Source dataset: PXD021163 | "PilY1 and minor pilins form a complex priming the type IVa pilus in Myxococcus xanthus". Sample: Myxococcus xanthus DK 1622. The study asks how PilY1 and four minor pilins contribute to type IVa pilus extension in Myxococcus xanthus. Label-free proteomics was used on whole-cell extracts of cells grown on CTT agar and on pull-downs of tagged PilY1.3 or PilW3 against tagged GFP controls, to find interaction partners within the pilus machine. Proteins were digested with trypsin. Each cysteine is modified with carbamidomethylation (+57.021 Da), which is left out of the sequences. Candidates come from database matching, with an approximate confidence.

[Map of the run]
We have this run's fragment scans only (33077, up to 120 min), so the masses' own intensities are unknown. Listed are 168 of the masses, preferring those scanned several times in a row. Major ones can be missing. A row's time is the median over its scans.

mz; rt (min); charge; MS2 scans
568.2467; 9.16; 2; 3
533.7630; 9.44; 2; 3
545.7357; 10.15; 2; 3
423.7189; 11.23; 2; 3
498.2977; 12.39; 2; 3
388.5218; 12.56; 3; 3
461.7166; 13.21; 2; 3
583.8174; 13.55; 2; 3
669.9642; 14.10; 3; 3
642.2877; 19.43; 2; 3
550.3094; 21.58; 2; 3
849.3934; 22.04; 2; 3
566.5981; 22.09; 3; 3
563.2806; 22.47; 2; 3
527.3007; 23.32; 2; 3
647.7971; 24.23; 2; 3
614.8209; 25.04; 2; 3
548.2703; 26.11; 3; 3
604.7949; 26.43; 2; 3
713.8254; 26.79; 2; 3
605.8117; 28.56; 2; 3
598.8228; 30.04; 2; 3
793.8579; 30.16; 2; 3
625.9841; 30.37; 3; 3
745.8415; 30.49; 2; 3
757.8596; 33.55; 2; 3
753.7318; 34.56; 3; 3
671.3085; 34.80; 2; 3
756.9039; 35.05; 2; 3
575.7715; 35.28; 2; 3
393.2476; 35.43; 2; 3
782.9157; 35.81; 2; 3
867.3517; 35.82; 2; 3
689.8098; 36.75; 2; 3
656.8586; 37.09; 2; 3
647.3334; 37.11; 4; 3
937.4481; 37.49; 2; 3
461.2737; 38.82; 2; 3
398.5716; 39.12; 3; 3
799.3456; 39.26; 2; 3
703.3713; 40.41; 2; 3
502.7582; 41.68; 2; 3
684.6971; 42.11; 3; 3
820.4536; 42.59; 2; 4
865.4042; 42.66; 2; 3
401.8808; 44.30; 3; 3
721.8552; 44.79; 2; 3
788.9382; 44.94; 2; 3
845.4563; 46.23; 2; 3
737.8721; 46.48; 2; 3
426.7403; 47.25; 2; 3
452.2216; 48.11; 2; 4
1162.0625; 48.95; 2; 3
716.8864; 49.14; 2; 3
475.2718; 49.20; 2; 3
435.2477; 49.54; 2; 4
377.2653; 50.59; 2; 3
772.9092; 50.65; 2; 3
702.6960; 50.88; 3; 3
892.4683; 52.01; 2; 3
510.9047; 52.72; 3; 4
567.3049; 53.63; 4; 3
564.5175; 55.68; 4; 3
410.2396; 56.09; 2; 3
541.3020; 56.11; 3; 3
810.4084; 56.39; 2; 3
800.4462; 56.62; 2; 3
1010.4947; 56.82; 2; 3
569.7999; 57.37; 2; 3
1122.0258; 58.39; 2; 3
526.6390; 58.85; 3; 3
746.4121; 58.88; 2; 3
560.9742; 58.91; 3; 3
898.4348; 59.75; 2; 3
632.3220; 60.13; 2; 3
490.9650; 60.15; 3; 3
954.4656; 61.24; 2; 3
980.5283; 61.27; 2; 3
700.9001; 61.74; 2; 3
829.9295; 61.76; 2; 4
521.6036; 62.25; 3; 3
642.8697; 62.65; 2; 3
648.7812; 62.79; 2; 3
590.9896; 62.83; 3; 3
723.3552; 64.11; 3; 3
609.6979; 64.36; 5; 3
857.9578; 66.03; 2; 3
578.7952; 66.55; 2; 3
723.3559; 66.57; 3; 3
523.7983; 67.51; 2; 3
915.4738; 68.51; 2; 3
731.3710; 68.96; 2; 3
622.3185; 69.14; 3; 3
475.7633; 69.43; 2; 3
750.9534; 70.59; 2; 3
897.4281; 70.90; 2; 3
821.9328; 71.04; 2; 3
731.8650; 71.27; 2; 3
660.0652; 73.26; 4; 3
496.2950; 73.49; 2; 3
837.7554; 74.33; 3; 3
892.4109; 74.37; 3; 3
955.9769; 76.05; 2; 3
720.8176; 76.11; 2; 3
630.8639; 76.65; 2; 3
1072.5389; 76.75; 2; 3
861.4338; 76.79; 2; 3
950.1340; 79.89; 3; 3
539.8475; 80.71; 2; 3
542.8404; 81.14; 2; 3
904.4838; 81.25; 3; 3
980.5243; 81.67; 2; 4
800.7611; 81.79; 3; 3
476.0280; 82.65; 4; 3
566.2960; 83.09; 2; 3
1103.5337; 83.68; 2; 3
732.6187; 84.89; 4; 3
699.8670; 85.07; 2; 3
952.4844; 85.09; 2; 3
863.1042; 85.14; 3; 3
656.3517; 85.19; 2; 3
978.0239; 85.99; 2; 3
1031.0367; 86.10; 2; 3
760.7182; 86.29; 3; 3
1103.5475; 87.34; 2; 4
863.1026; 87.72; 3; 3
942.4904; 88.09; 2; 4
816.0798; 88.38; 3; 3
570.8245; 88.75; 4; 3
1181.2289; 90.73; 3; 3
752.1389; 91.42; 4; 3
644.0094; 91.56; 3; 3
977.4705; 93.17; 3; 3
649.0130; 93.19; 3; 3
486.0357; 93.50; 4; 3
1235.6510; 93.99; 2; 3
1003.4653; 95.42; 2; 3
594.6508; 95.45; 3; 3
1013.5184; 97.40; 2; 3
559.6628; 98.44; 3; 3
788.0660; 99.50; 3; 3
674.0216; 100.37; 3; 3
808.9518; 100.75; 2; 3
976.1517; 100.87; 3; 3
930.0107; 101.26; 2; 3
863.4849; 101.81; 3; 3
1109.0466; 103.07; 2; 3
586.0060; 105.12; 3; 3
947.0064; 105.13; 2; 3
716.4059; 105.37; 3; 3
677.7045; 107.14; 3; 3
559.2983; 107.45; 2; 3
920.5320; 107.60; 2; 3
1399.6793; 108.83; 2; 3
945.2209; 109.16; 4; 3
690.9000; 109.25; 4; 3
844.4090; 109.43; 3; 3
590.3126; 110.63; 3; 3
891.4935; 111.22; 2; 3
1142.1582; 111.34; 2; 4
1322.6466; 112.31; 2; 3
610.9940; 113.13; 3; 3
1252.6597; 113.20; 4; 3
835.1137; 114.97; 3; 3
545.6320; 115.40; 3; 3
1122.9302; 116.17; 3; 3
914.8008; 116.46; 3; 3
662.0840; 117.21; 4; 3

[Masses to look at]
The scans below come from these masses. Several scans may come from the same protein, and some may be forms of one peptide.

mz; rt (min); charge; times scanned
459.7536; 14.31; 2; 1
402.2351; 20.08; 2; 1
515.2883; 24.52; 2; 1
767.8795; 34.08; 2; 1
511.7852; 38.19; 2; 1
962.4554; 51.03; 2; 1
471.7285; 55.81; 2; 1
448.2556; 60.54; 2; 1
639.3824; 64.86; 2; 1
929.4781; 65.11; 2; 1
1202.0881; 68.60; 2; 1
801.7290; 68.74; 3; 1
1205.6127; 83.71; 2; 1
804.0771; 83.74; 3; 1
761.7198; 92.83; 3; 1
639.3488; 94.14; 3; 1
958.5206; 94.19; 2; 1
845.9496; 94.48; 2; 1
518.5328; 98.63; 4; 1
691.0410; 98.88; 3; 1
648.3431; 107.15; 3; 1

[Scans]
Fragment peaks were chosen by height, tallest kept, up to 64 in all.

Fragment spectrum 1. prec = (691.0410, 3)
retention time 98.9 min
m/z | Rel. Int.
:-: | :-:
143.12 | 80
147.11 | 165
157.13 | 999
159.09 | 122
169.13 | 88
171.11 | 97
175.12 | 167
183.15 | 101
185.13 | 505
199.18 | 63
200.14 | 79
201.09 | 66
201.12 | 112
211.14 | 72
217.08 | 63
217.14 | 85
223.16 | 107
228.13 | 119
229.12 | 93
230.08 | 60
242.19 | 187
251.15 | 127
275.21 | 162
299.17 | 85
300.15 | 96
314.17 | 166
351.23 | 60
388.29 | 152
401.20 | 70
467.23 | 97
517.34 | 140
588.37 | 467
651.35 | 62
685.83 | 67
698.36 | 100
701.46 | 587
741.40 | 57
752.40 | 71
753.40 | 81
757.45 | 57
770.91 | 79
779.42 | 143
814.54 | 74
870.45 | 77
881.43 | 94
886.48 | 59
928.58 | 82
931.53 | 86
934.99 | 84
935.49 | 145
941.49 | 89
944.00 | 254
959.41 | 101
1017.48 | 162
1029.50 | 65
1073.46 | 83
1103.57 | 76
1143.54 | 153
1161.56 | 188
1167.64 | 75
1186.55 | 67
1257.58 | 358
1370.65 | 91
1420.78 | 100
Assignments: y1 147.11; y2 275.21; y3 388.29; y4 517.34; y5 588.37; y6 701.46; y6 2+ 351.23; y7 814.54; y8 928.58; y12 1420.78; y13 2+ 779.42; y15 2+ 886.48; y16 2+ 944.00; b2 185.13; b3 300.15; b4 401.20; b6 651.35; b7 752.40; b8 881.43; b10 1143.54; b11 1257.58; b12 1370.65; b12 2+ 685.83; y13-NH3 2+ 770.91; y16-H2O 2+ 934.99; y16-NH3 2+ 935.49; a2 157.13; internal-NL-CO 200.14; internal-AE 201.09; internal-LD-CO 201.12; internal-DT 217.08; internal-LH-CO 223.16; internal-NL 228.13; internal-LD 229.12; internal-DN 230.08; internal-LK 242.19; internal-LH 251.15; internal-LAE 314.17; internal-DTLH 467.23
Candidate: ALDTLHTEFDNLLAELKK (confidence 99%)

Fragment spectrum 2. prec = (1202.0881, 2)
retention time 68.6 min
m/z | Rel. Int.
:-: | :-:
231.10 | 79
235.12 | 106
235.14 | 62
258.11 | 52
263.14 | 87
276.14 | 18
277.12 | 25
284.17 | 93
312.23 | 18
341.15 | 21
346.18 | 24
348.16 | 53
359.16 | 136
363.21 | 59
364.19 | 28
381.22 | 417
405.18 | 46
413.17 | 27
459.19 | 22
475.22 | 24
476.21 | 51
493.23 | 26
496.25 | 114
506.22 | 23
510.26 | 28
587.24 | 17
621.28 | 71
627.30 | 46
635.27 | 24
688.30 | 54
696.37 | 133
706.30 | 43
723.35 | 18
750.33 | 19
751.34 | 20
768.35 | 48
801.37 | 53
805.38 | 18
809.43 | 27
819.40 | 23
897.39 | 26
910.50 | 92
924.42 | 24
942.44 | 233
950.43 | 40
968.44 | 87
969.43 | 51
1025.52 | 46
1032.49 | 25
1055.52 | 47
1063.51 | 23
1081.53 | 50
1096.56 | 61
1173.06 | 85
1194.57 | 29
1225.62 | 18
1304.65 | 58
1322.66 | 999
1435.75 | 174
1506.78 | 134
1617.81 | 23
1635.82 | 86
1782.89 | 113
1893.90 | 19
Assignments: y2 284.17; y3 381.22; y4 496.25; y6 696.37; y8 910.50; y9 1025.52; y10 1096.56; y11 1225.62; y12 1322.66; y13 1435.75; y14 1506.78; y15 1635.82; y16 1782.89; b2 263.14; b3 364.19; b4 493.23; b5 621.28; b6 768.35; b7 897.39; b8 968.44; b9 1081.53; y3-H2O 363.21; y12-H2O 1304.65; y15-H2O 1617.81; y17-NH3 1893.90; b3-H2O 346.18; b4-H2O 475.22; b6-H2O 750.33; b6-NH3 751.34; b8-H2O 950.43; b9-H2O 1063.51; a2 235.14; internal-TE 231.10; internal-PH 235.12; internal-EQ 258.11; internal-QF 276.14; internal-FE 277.12; internal-TEQ-H2O 341.15; internal-FEA 348.16; internal-TEQ 359.16; internal-EQF 405.18; internal-PEAD 413.17; internal-QFEA 476.21; internal-TEQF 506.22; internal-PEADTI 627.30
Candidate: YVTEQFEALPEADTITVDPHK (confidence 99%)

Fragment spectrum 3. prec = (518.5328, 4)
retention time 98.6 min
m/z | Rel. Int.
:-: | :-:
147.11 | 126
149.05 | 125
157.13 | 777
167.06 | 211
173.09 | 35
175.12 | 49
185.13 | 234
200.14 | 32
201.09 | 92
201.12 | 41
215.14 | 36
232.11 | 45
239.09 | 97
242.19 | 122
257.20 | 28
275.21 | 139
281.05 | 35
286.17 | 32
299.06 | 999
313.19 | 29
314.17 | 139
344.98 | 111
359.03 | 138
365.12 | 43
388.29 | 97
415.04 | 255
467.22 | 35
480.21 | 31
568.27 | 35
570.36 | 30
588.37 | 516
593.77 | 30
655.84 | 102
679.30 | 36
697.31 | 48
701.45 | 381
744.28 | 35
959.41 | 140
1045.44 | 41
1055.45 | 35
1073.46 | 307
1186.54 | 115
The same neutral mass as scan 1, at another charge and at about the same time. Shared peaks include that scan's b2, y1, y2, y3, y5 and y6.
Assignments: y1 147.11; y2 275.21; y3 388.29; y5 588.37; y6 701.45; b2 185.13; y2-H2O 257.20; y5-H2O 570.36; y5-NH3 2+ 286.17; a2 157.13; internal-LAE 314.17; internal-DTLH 467.22
Candidate: ALDTLHTEFDNLLAELKK (confidence 90%)

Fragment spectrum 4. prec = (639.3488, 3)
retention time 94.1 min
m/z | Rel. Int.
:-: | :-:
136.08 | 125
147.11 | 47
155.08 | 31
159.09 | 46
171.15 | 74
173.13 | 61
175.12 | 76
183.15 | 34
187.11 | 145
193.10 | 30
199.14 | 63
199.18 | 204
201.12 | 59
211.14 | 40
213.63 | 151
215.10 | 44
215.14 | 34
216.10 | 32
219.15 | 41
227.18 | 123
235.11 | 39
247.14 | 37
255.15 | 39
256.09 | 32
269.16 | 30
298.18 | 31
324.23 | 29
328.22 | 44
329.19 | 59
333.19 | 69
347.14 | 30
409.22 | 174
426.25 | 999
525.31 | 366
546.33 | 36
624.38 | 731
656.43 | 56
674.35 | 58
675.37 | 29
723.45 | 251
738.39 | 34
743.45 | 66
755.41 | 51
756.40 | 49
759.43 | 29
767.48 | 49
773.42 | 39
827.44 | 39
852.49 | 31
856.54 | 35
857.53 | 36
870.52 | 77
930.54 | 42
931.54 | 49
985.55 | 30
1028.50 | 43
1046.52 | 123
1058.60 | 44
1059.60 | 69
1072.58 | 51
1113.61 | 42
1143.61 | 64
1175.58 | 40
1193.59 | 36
Assignments: y1 175.12; y3 329.19; y4 426.25; y4 2+ 213.63; y5 525.31; y6 624.38; y7 723.45; y8 870.52; y9 985.55; y10 1072.58; y11 1143.61; b2 227.18; b3 328.22; b6 674.35; b7 773.42; b10 1046.52; b11 1193.59; y2-NH3 255.15; y4-NH3 409.22; b7-H2O 755.41; b7-NH3 756.40; b10-H2O 1028.50; b11-H2O 1175.58; a2 199.18; internal-PG 155.08; internal-VV-CO 171.15; internal-TV-CO 173.13; internal-VV 199.14; internal-TV 201.12; internal-LT 215.14; internal-NT 216.10; internal-FV-CO 219.15; internal-FV 247.14; internal-TMN 347.14
Candidate: LLTMNTVASDFVVVPGPR (confidence 99%)

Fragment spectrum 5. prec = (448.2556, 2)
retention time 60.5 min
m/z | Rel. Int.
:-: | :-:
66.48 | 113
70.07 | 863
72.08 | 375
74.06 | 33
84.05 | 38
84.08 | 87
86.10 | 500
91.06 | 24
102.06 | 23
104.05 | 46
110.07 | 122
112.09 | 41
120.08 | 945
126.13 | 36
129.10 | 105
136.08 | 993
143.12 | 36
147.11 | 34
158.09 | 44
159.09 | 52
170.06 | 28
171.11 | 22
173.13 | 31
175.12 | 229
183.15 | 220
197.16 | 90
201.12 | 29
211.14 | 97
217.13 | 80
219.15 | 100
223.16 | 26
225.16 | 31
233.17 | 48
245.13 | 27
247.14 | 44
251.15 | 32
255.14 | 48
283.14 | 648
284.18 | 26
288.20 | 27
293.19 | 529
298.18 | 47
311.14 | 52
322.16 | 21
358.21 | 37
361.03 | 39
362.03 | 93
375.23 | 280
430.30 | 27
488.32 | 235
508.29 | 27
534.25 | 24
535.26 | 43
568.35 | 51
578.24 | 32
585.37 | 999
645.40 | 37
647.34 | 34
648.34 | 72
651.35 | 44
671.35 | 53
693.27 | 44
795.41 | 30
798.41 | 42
Assignments: y1 175.12; y2 288.20; y3 375.23; y4 488.32; y5 585.37; y5 2+ 293.19; b2 311.14; y1-NH3 158.09; y3-NH3 358.21; y5-NH3 568.35; y5-H2O 2+ 284.18; a2 283.14; internal-LS-CO 173.13; internal-PL-CO 183.15; internal-LS 201.12; internal-PL 211.14; internal-PLS 298.18; imm(P) 70.07; imm(L/I) 86.10; imm(R-NH3) 112.09; imm(F) 120.08; imm(Y) 136.08
Candidate: FYPLSLR (confidence 99%)

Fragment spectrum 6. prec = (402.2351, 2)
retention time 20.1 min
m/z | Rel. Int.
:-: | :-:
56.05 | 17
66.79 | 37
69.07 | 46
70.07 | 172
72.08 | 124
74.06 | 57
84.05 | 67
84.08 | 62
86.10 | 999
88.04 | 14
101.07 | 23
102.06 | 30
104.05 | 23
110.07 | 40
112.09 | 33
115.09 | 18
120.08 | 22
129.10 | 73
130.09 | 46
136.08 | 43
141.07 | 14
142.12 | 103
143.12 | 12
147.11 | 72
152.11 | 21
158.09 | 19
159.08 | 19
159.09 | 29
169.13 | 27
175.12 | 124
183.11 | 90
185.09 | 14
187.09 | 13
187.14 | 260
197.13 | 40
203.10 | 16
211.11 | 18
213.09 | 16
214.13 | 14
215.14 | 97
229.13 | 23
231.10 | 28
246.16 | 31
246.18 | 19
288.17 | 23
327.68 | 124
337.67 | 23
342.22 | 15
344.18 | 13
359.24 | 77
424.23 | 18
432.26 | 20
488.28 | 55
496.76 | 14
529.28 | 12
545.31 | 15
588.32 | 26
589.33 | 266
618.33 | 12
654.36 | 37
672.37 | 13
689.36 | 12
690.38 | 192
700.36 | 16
Assignments: y1 175.12; y2 246.16; y3 359.24; y4 488.28; y5 589.33; y6 690.38; b2 215.14; y1-NH3 158.09; y2-NH3 229.13; y3-NH3 342.22; y6-H2O 672.37; b2-H2O 197.13; a2 187.14; internal-TT-H2O 185.09; internal-TT 203.10; internal-TE-H2O 213.09; internal-TE 231.10; internal-TEL 344.18; imm(T) 74.06; imm(E-H2O) 84.05; imm(L/I) 86.10; imm(E) 102.06; imm(R-NH3) 112.09
Candidate: ITTELAR (confidence 99%)

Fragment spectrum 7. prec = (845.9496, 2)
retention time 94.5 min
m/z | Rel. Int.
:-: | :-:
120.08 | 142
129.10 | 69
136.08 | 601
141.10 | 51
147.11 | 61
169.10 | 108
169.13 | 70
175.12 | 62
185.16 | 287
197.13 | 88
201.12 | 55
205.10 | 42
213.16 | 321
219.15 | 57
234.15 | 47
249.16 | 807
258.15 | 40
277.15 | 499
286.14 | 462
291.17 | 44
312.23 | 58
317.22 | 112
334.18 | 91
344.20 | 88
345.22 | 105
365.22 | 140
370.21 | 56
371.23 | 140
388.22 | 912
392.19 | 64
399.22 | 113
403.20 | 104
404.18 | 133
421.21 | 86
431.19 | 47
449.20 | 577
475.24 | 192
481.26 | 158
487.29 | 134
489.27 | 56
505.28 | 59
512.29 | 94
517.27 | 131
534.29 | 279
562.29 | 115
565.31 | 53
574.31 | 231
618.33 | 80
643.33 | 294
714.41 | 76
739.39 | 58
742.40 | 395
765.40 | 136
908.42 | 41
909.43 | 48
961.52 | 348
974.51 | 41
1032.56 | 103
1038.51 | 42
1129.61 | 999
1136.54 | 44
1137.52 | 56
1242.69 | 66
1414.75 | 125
Assignments: y1 147.11; y2 234.15; y3 291.17; y4 388.22; y5 487.29; y6 618.33; y7 765.40; y9 961.52; y9 2+ 481.26; y10 1032.56; y11 1129.61; y11 2+ 565.31; y12 1242.69; y14 1414.75; b2 277.15; b3 334.18; b4 449.20; b5 562.29; y1-H2O 129.10; y4-H2O 370.21; b4-H2O 431.19; a2 249.16; a4 421.21; a5 534.29; internal-PA-CO 141.10; internal-PA 169.10; internal-PV-CO 169.13; internal-PV 197.13; internal-LGD 286.14; internal-PVF 344.20; internal-PAPV 365.22; internal-LGDL 399.22; internal-PVFM 475.24; internal-PAPVF 512.29; internal-PVFMV 574.31; internal-PAPVFM 643.33; imm(F) 120.08; imm(Y) 136.08
Candidate: YLGDLPAPVFMVPGSK (confidence 99%)

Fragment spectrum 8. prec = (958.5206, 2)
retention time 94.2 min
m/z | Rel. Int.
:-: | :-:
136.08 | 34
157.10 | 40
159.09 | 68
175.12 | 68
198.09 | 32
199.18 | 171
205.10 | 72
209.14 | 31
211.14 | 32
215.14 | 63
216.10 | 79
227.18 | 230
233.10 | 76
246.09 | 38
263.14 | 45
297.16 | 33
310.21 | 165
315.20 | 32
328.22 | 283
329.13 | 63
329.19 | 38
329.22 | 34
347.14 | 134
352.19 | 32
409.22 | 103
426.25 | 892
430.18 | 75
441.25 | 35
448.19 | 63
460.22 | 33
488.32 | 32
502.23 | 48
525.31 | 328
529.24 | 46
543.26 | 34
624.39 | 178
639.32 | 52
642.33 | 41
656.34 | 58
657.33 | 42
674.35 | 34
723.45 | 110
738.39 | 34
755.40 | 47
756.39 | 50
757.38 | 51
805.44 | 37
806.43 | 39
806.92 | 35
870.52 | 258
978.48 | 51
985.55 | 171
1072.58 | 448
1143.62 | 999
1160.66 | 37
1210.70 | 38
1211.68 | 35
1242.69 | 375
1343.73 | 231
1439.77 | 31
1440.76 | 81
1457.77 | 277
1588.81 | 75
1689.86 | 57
The same neutral mass as scan 4, in a different charge state and at about the same time. Recurring here: that scan's y4, y5, y6, y7, y8, y9, y10 and y11.
Assignments: y1 175.12; y3 329.19; y4 426.25; y5 525.31; y6 624.39; y7 723.45; y8 870.52; y9 985.55; y10 1072.58; y11 1143.62; y12 1242.69; y13 1343.73; y14 1457.77; y15 1588.81; y16 1689.86; b2 227.18; b3 328.22; b6 674.35; y4-NH3 409.22; y14-H2O 1439.77; y14-NH3 1440.76; b3-H2O 310.21; b4-H2O 441.25; b6-H2O 656.34; b7-NH3 756.39; a2 199.18; internal-NT-H2O 198.09; internal-TM-CO 205.10; internal-LT 215.14; internal-NT 216.10; internal-TM 233.10; internal-MN 246.09; internal-TMN-H2O 329.13; internal-TMN 347.14; internal-TMNT 448.19; internal-LTMN 460.22
Candidate: LLTMNTVASDFVVVPGPR (confidence 99%)

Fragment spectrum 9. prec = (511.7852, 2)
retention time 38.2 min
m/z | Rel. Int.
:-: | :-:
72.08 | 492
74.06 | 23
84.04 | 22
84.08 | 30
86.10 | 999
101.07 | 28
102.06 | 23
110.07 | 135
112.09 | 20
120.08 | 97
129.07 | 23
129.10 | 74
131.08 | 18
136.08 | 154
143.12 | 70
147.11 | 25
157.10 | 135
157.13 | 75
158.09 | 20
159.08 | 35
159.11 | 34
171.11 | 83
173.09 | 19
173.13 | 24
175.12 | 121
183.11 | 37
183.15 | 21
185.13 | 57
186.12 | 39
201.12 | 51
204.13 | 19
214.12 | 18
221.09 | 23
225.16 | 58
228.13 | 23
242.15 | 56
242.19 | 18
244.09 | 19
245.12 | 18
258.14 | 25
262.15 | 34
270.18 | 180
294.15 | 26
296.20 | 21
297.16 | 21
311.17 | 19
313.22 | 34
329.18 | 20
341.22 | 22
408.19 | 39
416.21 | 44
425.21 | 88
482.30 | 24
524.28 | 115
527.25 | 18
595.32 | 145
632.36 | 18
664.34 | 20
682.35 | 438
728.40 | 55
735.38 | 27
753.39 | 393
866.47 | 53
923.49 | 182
Assignments: y1 175.12; y2 262.15; y3 425.21; y4 524.28; y5 595.32; y6 682.35; y7 753.39; y8 866.47; y9 923.49; b2 157.10; b3 270.18; b4 341.22; y1-NH3 158.09; y2-NH3 245.12; y3-NH3 408.19; y6-H2O 664.34; y7-H2O 735.38; a2 129.10; a3 242.19; a4 313.22; internal-AS-CO 131.08; internal-GL-CO 143.12; internal-LA-CO 157.13; internal-AS 159.08; internal-GL 171.11; internal-LA 185.13; internal-GLA 242.15; internal-SAV 258.14; internal-GLAS 329.18; imm(V) 72.08; imm(L/I) 86.10; imm(R-NH3) 112.09; imm(Y) 136.08
Candidate: VGLASAVYSR (confidence 99%)

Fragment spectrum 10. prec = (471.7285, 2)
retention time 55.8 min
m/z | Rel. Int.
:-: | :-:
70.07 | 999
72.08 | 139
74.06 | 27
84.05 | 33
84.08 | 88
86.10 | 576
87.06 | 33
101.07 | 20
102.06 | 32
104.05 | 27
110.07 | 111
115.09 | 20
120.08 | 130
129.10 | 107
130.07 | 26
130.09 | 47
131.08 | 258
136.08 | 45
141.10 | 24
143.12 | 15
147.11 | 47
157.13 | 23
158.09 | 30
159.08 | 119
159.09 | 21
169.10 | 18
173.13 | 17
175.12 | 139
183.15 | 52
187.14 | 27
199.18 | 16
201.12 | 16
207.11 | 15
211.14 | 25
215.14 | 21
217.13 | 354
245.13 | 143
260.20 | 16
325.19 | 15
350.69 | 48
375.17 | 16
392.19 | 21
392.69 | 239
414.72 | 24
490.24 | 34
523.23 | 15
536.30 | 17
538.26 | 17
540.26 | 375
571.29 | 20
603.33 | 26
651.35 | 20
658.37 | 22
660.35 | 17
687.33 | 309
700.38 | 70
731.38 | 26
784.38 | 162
Assignments: y1 175.12; y4 540.26; y5 687.33; y6 784.38; y6 2+ 392.69; b2 159.08; y1-NH3 158.09; y4-NH3 523.23; a2 131.08; internal-AP-CO 141.10; internal-AP 169.10; internal-PF-CO 217.13; internal-PF 245.13; internal-PFF 392.19; imm(P) 70.07; imm(M) 104.05; imm(F) 120.08
Candidate: SAPFFSMR (confidence 99%)

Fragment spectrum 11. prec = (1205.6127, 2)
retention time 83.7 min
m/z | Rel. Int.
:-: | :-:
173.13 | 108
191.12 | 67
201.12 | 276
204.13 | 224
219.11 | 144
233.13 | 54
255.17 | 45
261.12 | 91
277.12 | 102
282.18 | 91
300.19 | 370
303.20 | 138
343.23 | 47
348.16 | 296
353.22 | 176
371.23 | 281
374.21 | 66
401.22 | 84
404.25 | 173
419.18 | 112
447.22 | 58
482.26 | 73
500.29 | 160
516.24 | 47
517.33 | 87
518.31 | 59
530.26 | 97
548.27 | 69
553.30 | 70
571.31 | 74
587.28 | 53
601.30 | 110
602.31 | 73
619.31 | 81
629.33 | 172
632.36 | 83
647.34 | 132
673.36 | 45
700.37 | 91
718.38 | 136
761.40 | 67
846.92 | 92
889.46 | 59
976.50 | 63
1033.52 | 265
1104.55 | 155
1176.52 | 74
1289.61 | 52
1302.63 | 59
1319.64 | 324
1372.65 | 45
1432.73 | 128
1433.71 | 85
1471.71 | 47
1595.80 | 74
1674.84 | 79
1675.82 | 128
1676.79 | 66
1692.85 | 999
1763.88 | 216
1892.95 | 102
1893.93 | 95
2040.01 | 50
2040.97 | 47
Assignments: y2 204.13; y3 303.20; y4 404.25; y5 517.33; y6 632.36; y7 761.40; y8 889.46; y9 976.50; y10 1033.52; y11 1104.55; y13 1319.64; y14 1432.73; y15 1595.80; y16 1692.85; y16 2+ 846.92; y17 1763.88; y19 2040.01; b2 201.12; b3 300.19; b4 371.23; b6 647.34; b7 718.38; y13-NH3 1302.63; y16-H2O 1674.84; y16-NH3 1675.82; b3-H2O 282.18; b4-H2O 353.22; b5-H2O 500.29; b6-H2O 629.33; b7-H2O 700.37; a2 173.13; a4 343.23; internal-AF-CO 191.12; internal-AF 219.11; internal-PY-CO 233.13; internal-PY 261.12; internal-FE 277.12; internal-AFE 348.16; internal-PYI 374.21; internal-VAFE 447.22
Candidate: SLVAFEAPYINTAGSQEDLTVGK (confidence 99%)

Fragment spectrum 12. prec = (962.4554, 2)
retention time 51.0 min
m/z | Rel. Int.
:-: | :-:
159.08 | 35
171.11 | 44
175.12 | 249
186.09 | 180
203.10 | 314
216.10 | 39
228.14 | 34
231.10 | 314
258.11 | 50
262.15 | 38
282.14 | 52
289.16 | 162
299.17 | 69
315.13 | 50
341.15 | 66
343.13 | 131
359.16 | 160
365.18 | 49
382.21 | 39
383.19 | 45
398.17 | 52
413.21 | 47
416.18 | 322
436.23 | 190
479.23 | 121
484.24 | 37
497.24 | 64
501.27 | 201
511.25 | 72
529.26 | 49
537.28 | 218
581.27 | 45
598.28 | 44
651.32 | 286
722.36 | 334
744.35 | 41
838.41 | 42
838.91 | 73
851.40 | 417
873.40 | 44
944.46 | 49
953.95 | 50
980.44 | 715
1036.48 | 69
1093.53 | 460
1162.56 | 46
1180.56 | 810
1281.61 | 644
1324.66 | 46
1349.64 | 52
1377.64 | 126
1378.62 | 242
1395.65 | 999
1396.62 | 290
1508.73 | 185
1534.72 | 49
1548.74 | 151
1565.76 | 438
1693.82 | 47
Assignments: y1 175.12; y2 289.16; y3 436.23; y4 537.28; y5 651.32; y6 722.36; y7 851.40; y8 980.44; y9 1093.53; y10 1180.56; y11 1281.61; y12 1395.65; y13 1508.73; y14 1565.76; y15 1693.82; b2 231.10; b3 359.16; b4 416.18; b5 529.26; b7 744.35; y12-H2O 1377.64; y12-NH3 1378.62; y14-NH3 1548.74; y15-H2O 2+ 838.41; b3-H2O 341.15; b4-H2O 398.17; b5-H2O 511.25; a2 203.10; a5 501.27; prec-NH3 2+ 953.95; internal-GL 171.11; internal-QG 186.09; internal-NT 216.10; internal-LN 228.14; internal-EQ 258.11; internal-QGL 299.17; internal-EQG 315.13; internal-QGLN 413.21; y15-H2O 2+ iso1 838.91
Candidate: TEQGLNTSLEEANTFNR (confidence 99%)

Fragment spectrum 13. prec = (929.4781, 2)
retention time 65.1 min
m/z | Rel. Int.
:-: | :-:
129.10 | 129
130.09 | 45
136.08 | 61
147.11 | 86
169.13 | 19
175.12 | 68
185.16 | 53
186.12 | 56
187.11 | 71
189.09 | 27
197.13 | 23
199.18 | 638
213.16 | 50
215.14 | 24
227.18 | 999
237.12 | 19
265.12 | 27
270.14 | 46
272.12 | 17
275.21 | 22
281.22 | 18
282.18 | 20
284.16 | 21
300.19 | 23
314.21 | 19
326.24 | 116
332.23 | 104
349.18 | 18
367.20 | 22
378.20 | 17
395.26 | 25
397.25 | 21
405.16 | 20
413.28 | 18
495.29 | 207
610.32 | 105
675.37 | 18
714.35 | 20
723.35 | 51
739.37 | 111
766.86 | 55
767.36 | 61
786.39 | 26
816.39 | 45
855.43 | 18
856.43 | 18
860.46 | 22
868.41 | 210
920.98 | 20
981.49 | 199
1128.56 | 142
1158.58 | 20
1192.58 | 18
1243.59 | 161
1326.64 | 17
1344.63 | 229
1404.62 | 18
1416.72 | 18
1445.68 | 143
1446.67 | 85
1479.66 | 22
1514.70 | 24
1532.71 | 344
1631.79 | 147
Assignments: y1 147.11; y2 275.21; y3 332.23; y4 495.29; y5 610.32; y6 739.37; y7 868.41; y8 981.49; y9 1128.56; y10 1243.59; y11 1344.63; y12 1445.68; y12 2+ 723.35; y13 1532.71; y13 2+ 766.86; y14 1631.79; y14 2+ 816.39; b2 227.18; b3 326.24; b4 413.28; b15 2+ 856.43; y1-H2O 129.10; y1-NH3 130.09; y12-H2O 2+ 714.35; y13-H2O 1514.70; b4-H2O 395.26; a2 199.18; internal-LV-CO 185.16; internal-GK 186.12; internal-VS 187.11; internal-ST 189.09; internal-LV 213.16; internal-LVS-H2O 282.18; internal-LVS 300.19; internal-YGK 349.18; internal-STTD 405.16; imm(Y) 136.08; y13 2+ iso1 767.36
Candidate: LLVSTTDFIEEDYGKK (confidence 99%)

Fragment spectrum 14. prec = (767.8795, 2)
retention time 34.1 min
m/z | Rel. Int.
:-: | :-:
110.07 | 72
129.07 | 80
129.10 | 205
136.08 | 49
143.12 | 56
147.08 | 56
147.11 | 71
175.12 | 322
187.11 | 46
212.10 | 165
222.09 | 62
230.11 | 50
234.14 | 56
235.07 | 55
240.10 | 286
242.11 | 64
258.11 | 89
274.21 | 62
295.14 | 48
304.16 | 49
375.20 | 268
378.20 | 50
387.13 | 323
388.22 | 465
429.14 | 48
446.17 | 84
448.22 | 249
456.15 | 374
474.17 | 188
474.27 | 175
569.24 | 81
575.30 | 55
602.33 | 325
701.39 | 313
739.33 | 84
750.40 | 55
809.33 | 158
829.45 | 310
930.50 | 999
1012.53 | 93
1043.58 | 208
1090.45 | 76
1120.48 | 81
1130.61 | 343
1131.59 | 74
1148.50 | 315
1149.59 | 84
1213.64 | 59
Assignments: y1 175.12; y2 304.16; y3 375.20; y4 474.27; y6 701.39; y7 829.45; y8 930.50; y9 1043.58; y10 1130.61; b2 258.11; y11-CH4SO 1213.64; b2-H2O 240.10; b3-H2O 387.13; b4-H2O 474.17; a2 230.11; internal-M(ox)S 235.07
Candidate: EQM(ox)SLTQVQVAER (confidence 99%)

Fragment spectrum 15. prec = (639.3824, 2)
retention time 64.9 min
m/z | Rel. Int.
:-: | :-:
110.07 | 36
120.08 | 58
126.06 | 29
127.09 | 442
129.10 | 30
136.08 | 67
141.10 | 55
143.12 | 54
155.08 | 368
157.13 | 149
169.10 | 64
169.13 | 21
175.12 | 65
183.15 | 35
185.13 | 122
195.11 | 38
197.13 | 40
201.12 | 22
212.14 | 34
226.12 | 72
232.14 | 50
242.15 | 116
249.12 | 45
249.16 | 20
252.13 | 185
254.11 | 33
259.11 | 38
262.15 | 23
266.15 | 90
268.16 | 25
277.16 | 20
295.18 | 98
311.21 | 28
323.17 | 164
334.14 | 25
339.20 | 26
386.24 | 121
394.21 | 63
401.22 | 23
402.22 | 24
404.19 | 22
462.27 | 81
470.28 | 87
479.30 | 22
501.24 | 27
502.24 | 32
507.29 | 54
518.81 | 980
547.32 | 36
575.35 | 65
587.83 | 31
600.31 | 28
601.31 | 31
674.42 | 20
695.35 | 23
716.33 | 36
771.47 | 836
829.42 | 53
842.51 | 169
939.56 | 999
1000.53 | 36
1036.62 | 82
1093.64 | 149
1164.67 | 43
Assignments: y1 175.12; y2 262.15; y4 462.27; y5 575.35; y6 674.42; y7 771.47; y7 2+ 386.24; y8 842.51; y9 939.56; y9 2+ 470.28; y10 1036.62; y10 2+ 518.81; y11 1093.64; y11 2+ 547.32; y12 1164.67; b2 185.13; b3 242.15; b4 339.20; b6 507.29; a2 157.13; a4 311.21; a6 479.30; internal-GP-CO 127.09; internal-PA-CO 141.10; internal-GP 155.08; internal-PA 169.10; internal-PV-CO 169.13; internal-PP 195.11; internal-PV 197.13; internal-LS 201.12; internal-AGP 226.12; internal-GPP 252.13; internal-PPA 266.15; internal-APV 268.16; internal-AGPP 323.17
Candidate: LAGPPAPVLSLSR (confidence 99%)

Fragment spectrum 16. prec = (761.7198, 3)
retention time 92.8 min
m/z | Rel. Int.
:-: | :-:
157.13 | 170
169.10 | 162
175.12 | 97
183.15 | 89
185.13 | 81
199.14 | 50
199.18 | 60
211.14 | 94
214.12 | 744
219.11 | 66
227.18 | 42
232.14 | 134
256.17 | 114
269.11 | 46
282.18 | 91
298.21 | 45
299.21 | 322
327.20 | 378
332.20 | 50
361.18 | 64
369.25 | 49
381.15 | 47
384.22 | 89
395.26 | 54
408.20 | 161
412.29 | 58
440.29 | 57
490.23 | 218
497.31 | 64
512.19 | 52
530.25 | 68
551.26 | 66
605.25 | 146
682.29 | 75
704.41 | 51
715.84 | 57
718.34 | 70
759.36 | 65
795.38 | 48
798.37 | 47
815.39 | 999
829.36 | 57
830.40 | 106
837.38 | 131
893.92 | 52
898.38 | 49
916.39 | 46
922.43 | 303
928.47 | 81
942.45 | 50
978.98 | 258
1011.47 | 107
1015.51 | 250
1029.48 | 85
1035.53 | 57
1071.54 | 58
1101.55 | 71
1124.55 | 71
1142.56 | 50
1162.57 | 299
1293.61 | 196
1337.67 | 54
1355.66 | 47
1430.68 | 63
Assignments: y1 175.12; y2 232.14; y3 361.18; y4 490.23; y5 605.25; y6 718.34; y7 815.39; y7 2+ 408.20; y8 928.47; y9 1015.51; y10 1162.57; y11 1293.61; y12 1430.68; y12 2+ 715.84; y15 2+ 837.38; y16 2+ 893.92; y17 2+ 922.43; y18 2+ 978.98; y19 2+ 1035.53; b3 214.12; b4 327.20; b5 440.29; b6 497.31; b14-H2O 1337.67; a4 299.21; a5 412.29; internal-AI-CO 157.13; internal-IP-CO 183.15; internal-AI 185.13; internal-IL-CO 199.18; internal-IP 211.14; internal-IL 227.18; internal-AAI 256.17; internal-HM 269.11; internal-AIL 298.21; internal-AAIL 369.25; internal-GADH 381.15
Candidate: AAAILGIGADHMFSIPLDEEGR (confidence 99%)

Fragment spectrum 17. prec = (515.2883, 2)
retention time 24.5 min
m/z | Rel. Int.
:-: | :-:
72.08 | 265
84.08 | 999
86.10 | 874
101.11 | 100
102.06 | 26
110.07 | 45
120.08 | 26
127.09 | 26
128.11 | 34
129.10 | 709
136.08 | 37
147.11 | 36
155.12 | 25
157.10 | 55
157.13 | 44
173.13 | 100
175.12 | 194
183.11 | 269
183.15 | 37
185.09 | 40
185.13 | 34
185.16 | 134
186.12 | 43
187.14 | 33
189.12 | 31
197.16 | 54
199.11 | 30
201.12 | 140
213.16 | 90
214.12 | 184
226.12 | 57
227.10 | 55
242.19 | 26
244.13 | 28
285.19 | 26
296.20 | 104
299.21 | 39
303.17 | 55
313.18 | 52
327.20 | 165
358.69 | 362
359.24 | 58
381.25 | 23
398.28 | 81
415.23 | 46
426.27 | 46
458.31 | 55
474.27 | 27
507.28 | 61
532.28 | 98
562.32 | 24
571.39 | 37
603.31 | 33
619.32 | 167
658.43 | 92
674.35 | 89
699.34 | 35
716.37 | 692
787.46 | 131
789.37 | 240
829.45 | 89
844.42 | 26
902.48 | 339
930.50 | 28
Assignments: y1 175.12; y5 532.28; y6 619.32; y7 716.37; y7 2+ 358.69; y8 829.45; y8 2+ 415.23; y9 930.50; b2 201.12; y7-NH3 699.34; b2-H2O 183.11; b3-H2O 296.20; a2 173.13; internal-PS-CO 157.10; internal-PS 185.09; imm(V) 72.08; imm(L/I) 86.10
Candidate: VTLPSGTQAR (confidence 99%)
Likely also present: KDESIAIVR [z=2] - b2 244.13; y4 458.31; y5 571.39; y6 658.43; y7 787.46

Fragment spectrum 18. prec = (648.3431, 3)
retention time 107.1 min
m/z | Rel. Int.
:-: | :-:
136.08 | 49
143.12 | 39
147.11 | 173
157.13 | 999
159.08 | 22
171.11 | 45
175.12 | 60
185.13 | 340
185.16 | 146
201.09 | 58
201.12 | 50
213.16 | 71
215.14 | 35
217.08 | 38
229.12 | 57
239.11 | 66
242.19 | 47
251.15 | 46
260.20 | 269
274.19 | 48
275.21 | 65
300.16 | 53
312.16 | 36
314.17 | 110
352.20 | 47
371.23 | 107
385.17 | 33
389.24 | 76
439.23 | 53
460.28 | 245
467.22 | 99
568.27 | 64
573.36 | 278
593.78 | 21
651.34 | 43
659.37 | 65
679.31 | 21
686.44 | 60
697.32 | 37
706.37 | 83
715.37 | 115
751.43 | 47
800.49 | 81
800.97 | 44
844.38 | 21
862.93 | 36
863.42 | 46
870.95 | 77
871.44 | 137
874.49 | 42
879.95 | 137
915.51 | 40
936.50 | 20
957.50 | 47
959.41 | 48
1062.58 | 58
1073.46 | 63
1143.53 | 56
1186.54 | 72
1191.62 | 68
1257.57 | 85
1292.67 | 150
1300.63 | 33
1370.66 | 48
Against scan 1, this peptide measures about 128.09 Da lighter. The peaks in common include scan 1's b2, b3, b6, b10, b11, b12 and y1. Shifted by that mass: that scan's y3 to 260.20 (y2 here), y4 to 389.24 (y3 here), y5 to 460.28 (y4 here), y6 to 573.36 (y5 here), y7 to 686.44 (y6 here).
Assignments: y1 147.11; y2 260.20; y3 389.24; y4 460.28; y5 573.36; y6 686.44; y7 800.49; y8 915.51; y9 1062.58; y10 1191.62; y11 1292.67; y12 2+ 715.37; y15 2+ 879.95; y16 2+ 936.50; b2 185.13; b3 300.16; b6 651.34; b10 1143.53; b11 1257.57; b12 1370.66; y2-H2O 242.19; y3-H2O 371.23; y12-H2O 2+ 706.37; y15-H2O 2+ 870.95; y15-NH3 2+ 871.44; b8-H2O 863.42; a2 157.13; internal-AE 201.09; internal-LD-CO 201.12; internal-TL 215.14; internal-DT 217.08; internal-LD 229.12; internal-HT 239.11; internal-LH 251.15; internal-LAE 314.17; internal-TLH 352.20; internal-DTLH 467.22
Candidate: ALDTLHTEFDNLLAELK (confidence 99%)

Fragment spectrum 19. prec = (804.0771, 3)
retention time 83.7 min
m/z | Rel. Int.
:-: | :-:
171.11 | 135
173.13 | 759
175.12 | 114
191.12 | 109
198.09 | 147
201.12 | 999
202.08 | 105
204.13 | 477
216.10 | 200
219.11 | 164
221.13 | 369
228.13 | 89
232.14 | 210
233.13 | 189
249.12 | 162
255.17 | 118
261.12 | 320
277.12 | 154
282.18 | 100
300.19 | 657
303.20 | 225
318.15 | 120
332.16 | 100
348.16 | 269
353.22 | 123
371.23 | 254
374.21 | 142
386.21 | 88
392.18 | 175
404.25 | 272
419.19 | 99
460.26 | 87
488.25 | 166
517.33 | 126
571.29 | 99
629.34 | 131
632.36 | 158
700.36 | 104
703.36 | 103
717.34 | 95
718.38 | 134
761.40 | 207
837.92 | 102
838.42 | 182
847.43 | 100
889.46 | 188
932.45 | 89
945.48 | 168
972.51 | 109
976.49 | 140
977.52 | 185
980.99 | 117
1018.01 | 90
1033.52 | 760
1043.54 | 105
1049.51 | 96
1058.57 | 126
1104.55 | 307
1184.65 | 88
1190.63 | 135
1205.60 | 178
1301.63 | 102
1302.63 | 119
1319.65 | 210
Same neutral mass as scan 11, in a different charge state and at about the same time. Recurring here: that scan's y5, y6, y7, y8, y9, y10, y11 and y13.
Assignments: y2 204.13; y3 303.20; y4 404.25; y5 517.33; y6 632.36; y7 761.40; y8 889.46; y9 976.49; y10 1033.52; y11 1104.55; y13 1319.65; b2 201.12; b3 300.19; b4 371.23; b7 718.38; y13-H2O 1301.63; y16-H2O 2+ 837.92; y16-NH3 2+ 838.42; b3-H2O 282.18; b4-H2O 353.22; b7-H2O 700.36; a2 173.13; prec 2+ 1205.60; internal-VA 171.11; internal-AF-CO 191.12; internal-NT-H2O 198.09; internal-NT 216.10; internal-AF 219.11; internal-IN 228.13; internal-PY-CO 233.13; internal-FE-CO 249.12; internal-PY 261.12; internal-FE 277.12; internal-APY 332.16; internal-AFE 348.16; internal-PYI 374.21; internal-PYIN 488.25; y13-H2O iso1 1302.63
Candidate: SLVAFEAPYINTAGSQEDLTVGK (confidence 99%)

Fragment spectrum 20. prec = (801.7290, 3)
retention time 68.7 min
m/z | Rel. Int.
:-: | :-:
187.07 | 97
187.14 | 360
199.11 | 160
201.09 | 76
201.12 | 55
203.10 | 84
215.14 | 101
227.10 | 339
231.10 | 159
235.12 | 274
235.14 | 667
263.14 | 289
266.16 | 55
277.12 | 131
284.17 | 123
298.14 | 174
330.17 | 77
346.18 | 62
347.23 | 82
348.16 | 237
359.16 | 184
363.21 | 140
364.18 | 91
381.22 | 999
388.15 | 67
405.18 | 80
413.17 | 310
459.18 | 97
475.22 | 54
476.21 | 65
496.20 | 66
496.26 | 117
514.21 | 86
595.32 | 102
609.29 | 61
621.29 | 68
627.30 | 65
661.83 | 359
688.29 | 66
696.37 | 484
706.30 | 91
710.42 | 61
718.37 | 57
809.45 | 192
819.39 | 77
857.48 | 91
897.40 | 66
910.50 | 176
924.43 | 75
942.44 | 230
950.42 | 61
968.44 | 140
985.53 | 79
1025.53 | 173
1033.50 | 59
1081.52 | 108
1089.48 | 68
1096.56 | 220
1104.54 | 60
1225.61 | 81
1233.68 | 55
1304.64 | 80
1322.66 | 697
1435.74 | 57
Same neutral mass as scan 2, at another charge and at about the same time. The peaks in common include that scan's y3, y6, y8, y9, y10, y11, y12 and y13.
Assignments: y2 284.17; y3 381.22; y5 595.32; y6 696.37; y7 809.45; y8 910.50; y9 1025.53; y10 1096.56; y11 1225.61; y12 1322.66; y12 2+ 661.83; y13 1435.74; y13 2+ 718.37; b2 263.14; b3 364.18; b5 621.29; b7 897.40; b8 968.44; b9 1081.52; y2-H2O 266.16; y3-H2O 363.21; y12-H2O 1304.64; b3-H2O 346.18; b4-H2O 475.22; b8-H2O 950.42; a2 235.14; internal-AD 187.07; internal-TI-CO 187.14; internal-PE-CO 199.11; internal-EA 201.09; internal-VT 201.12; internal-TE-CO 203.10; internal-TI 215.14; internal-PE 227.10; internal-TE 231.10; internal-PH 235.12; internal-FE 277.12; internal-PEA 298.14; internal-VTE 330.17; internal-FEA 348.16; internal-TEQ 359.16; internal-EQF 405.18; internal-PEAD 413.17; internal-QFEA 476.21; internal-PEADT 514.21; internal-PEADTI 627.30
Candidate: YVTEQFEALPEADTITVDPHK (confidence 99%)

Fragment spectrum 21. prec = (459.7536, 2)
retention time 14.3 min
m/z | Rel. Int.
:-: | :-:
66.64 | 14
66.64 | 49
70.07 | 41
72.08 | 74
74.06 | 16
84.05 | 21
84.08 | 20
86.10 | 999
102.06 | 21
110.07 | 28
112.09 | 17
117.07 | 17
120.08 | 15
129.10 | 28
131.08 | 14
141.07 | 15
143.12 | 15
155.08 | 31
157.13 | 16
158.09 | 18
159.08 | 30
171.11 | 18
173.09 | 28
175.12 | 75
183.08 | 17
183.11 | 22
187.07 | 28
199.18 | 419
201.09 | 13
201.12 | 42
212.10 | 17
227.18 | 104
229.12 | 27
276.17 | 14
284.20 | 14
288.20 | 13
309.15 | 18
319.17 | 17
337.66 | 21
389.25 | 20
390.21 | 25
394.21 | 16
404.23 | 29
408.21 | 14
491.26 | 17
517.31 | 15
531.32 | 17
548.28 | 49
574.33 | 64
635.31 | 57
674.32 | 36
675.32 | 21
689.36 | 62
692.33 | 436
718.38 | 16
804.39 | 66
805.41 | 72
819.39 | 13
Assignments: y1 175.12; y3 319.17; y4 390.21; y5 491.26; y6 548.28; y7 635.31; y8 692.33; y9 805.41; b2 227.18; b3 284.20; y1-NH3 158.09; y7-H2O 2+ 309.15; y8-H2O 674.32; y8-H2O 2+ 337.66; y9-H2O 2+ 394.21; a2 199.18; internal-GT-CO 131.08; internal-GT-H2O 141.07; internal-LG-CO 143.12; internal-TA-H2O 155.08; internal-GT 159.08; internal-LG 171.11; internal-TA 173.09; imm(T) 74.06; imm(L/I) 86.10; imm(R-NH3) 112.09
Candidate: LLGSGTASGR (confidence 99%)
Likely also present: LDDGQTIR [z=2] - b2 229.12; y2 288.20; y3 389.25; y4 517.31; y5 574.33; y6 689.36; y7 804.39

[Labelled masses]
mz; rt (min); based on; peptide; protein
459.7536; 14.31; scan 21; LLGSGTASGR; Group II decarboxylase family protein (Q1D2F6)
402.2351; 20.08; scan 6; ITTELAR; DNA-binding protein (Q1DB34)
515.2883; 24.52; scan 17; VTLPSGTQAR; Group II decarboxylase family protein (Q1D2F6)
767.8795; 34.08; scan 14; EQM(ox)SLTQVQVAER; DNA-binding protein (Q1DB34)
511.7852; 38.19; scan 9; VGLASAVYSR; DNA-binding protein (Q1DB34)
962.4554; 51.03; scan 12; TEQGLNTSLEEANTFNR; Group II decarboxylase family protein (Q1D2F6)
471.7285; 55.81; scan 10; SAPFFSMR; Group II decarboxylase family protein (Q1D2F6)
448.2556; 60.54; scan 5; FYPLSLR; Group II decarboxylase family protein (Q1D2F6)
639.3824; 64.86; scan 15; LAGPPAPVLSLSR; Group II decarboxylase family protein (Q1D2F6)
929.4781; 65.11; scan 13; LLVSTTDFIEEDYGKK; Group II decarboxylase family protein (Q1D2F6)
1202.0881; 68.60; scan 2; YVTEQFEALPEADTITVDPHK; Group II decarboxylase family protein (Q1D2F6)
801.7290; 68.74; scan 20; YVTEQFEALPEADTITVDPHK; Group II decarboxylase family protein (Q1D2F6)
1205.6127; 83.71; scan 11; SLVAFEAPYINTAGSQEDLTVGK; Group II decarboxylase family protein (Q1D2F6)
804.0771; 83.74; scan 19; SLVAFEAPYINTAGSQEDLTVGK; Group II decarboxylase family protein (Q1D2F6)
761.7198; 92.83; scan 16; AAAILGIGADHMFSIPLDEEGR; Group II decarboxylase family protein (Q1D2F6)
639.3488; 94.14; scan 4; LLTMNTVASDFVVVPGPR; Group II decarboxylase family protein (Q1D2F6)
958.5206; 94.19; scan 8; LLTMNTVASDFVVVPGPR; Group II decarboxylase family protein (Q1D2F6)
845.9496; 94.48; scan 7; YLGDLPAPVFMVPGSK; Group II decarboxylase family protein (Q1D2F6)
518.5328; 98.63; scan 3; ALDTLHTEFDNLLAELKK; Group II decarboxylase family protein (Q1D2F6)
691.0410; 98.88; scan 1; ALDTLHTEFDNLLAELKK; Group II decarboxylase family protein (Q1D2F6)
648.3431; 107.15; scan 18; ALDTLHTEFDNLLAELK; Group II decarboxylase family protein (Q1D2F6)

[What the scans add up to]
- Scans 1, 2, 3, 4, 5, 7, 8, 10, 11, 12, 13, 15, 16, 17, 18, 19, 20 and 21: 14 peptides of Group II decarboxylase family protein (MXAN_5012, Q1D2F6). These scans cover residues 73-98, 183-189, 206-215, 271-286, 293-314, 396-429, 449-471, 518-535, 598-614, 634-649 and 658-667 of its 722 residues.
- Scans 6, 9 and 14: 3 peptides of DNA-binding protein (MXAN_1894, Q1DB34). These scans cover residues 18-40 and 109-115 of its 115 residues.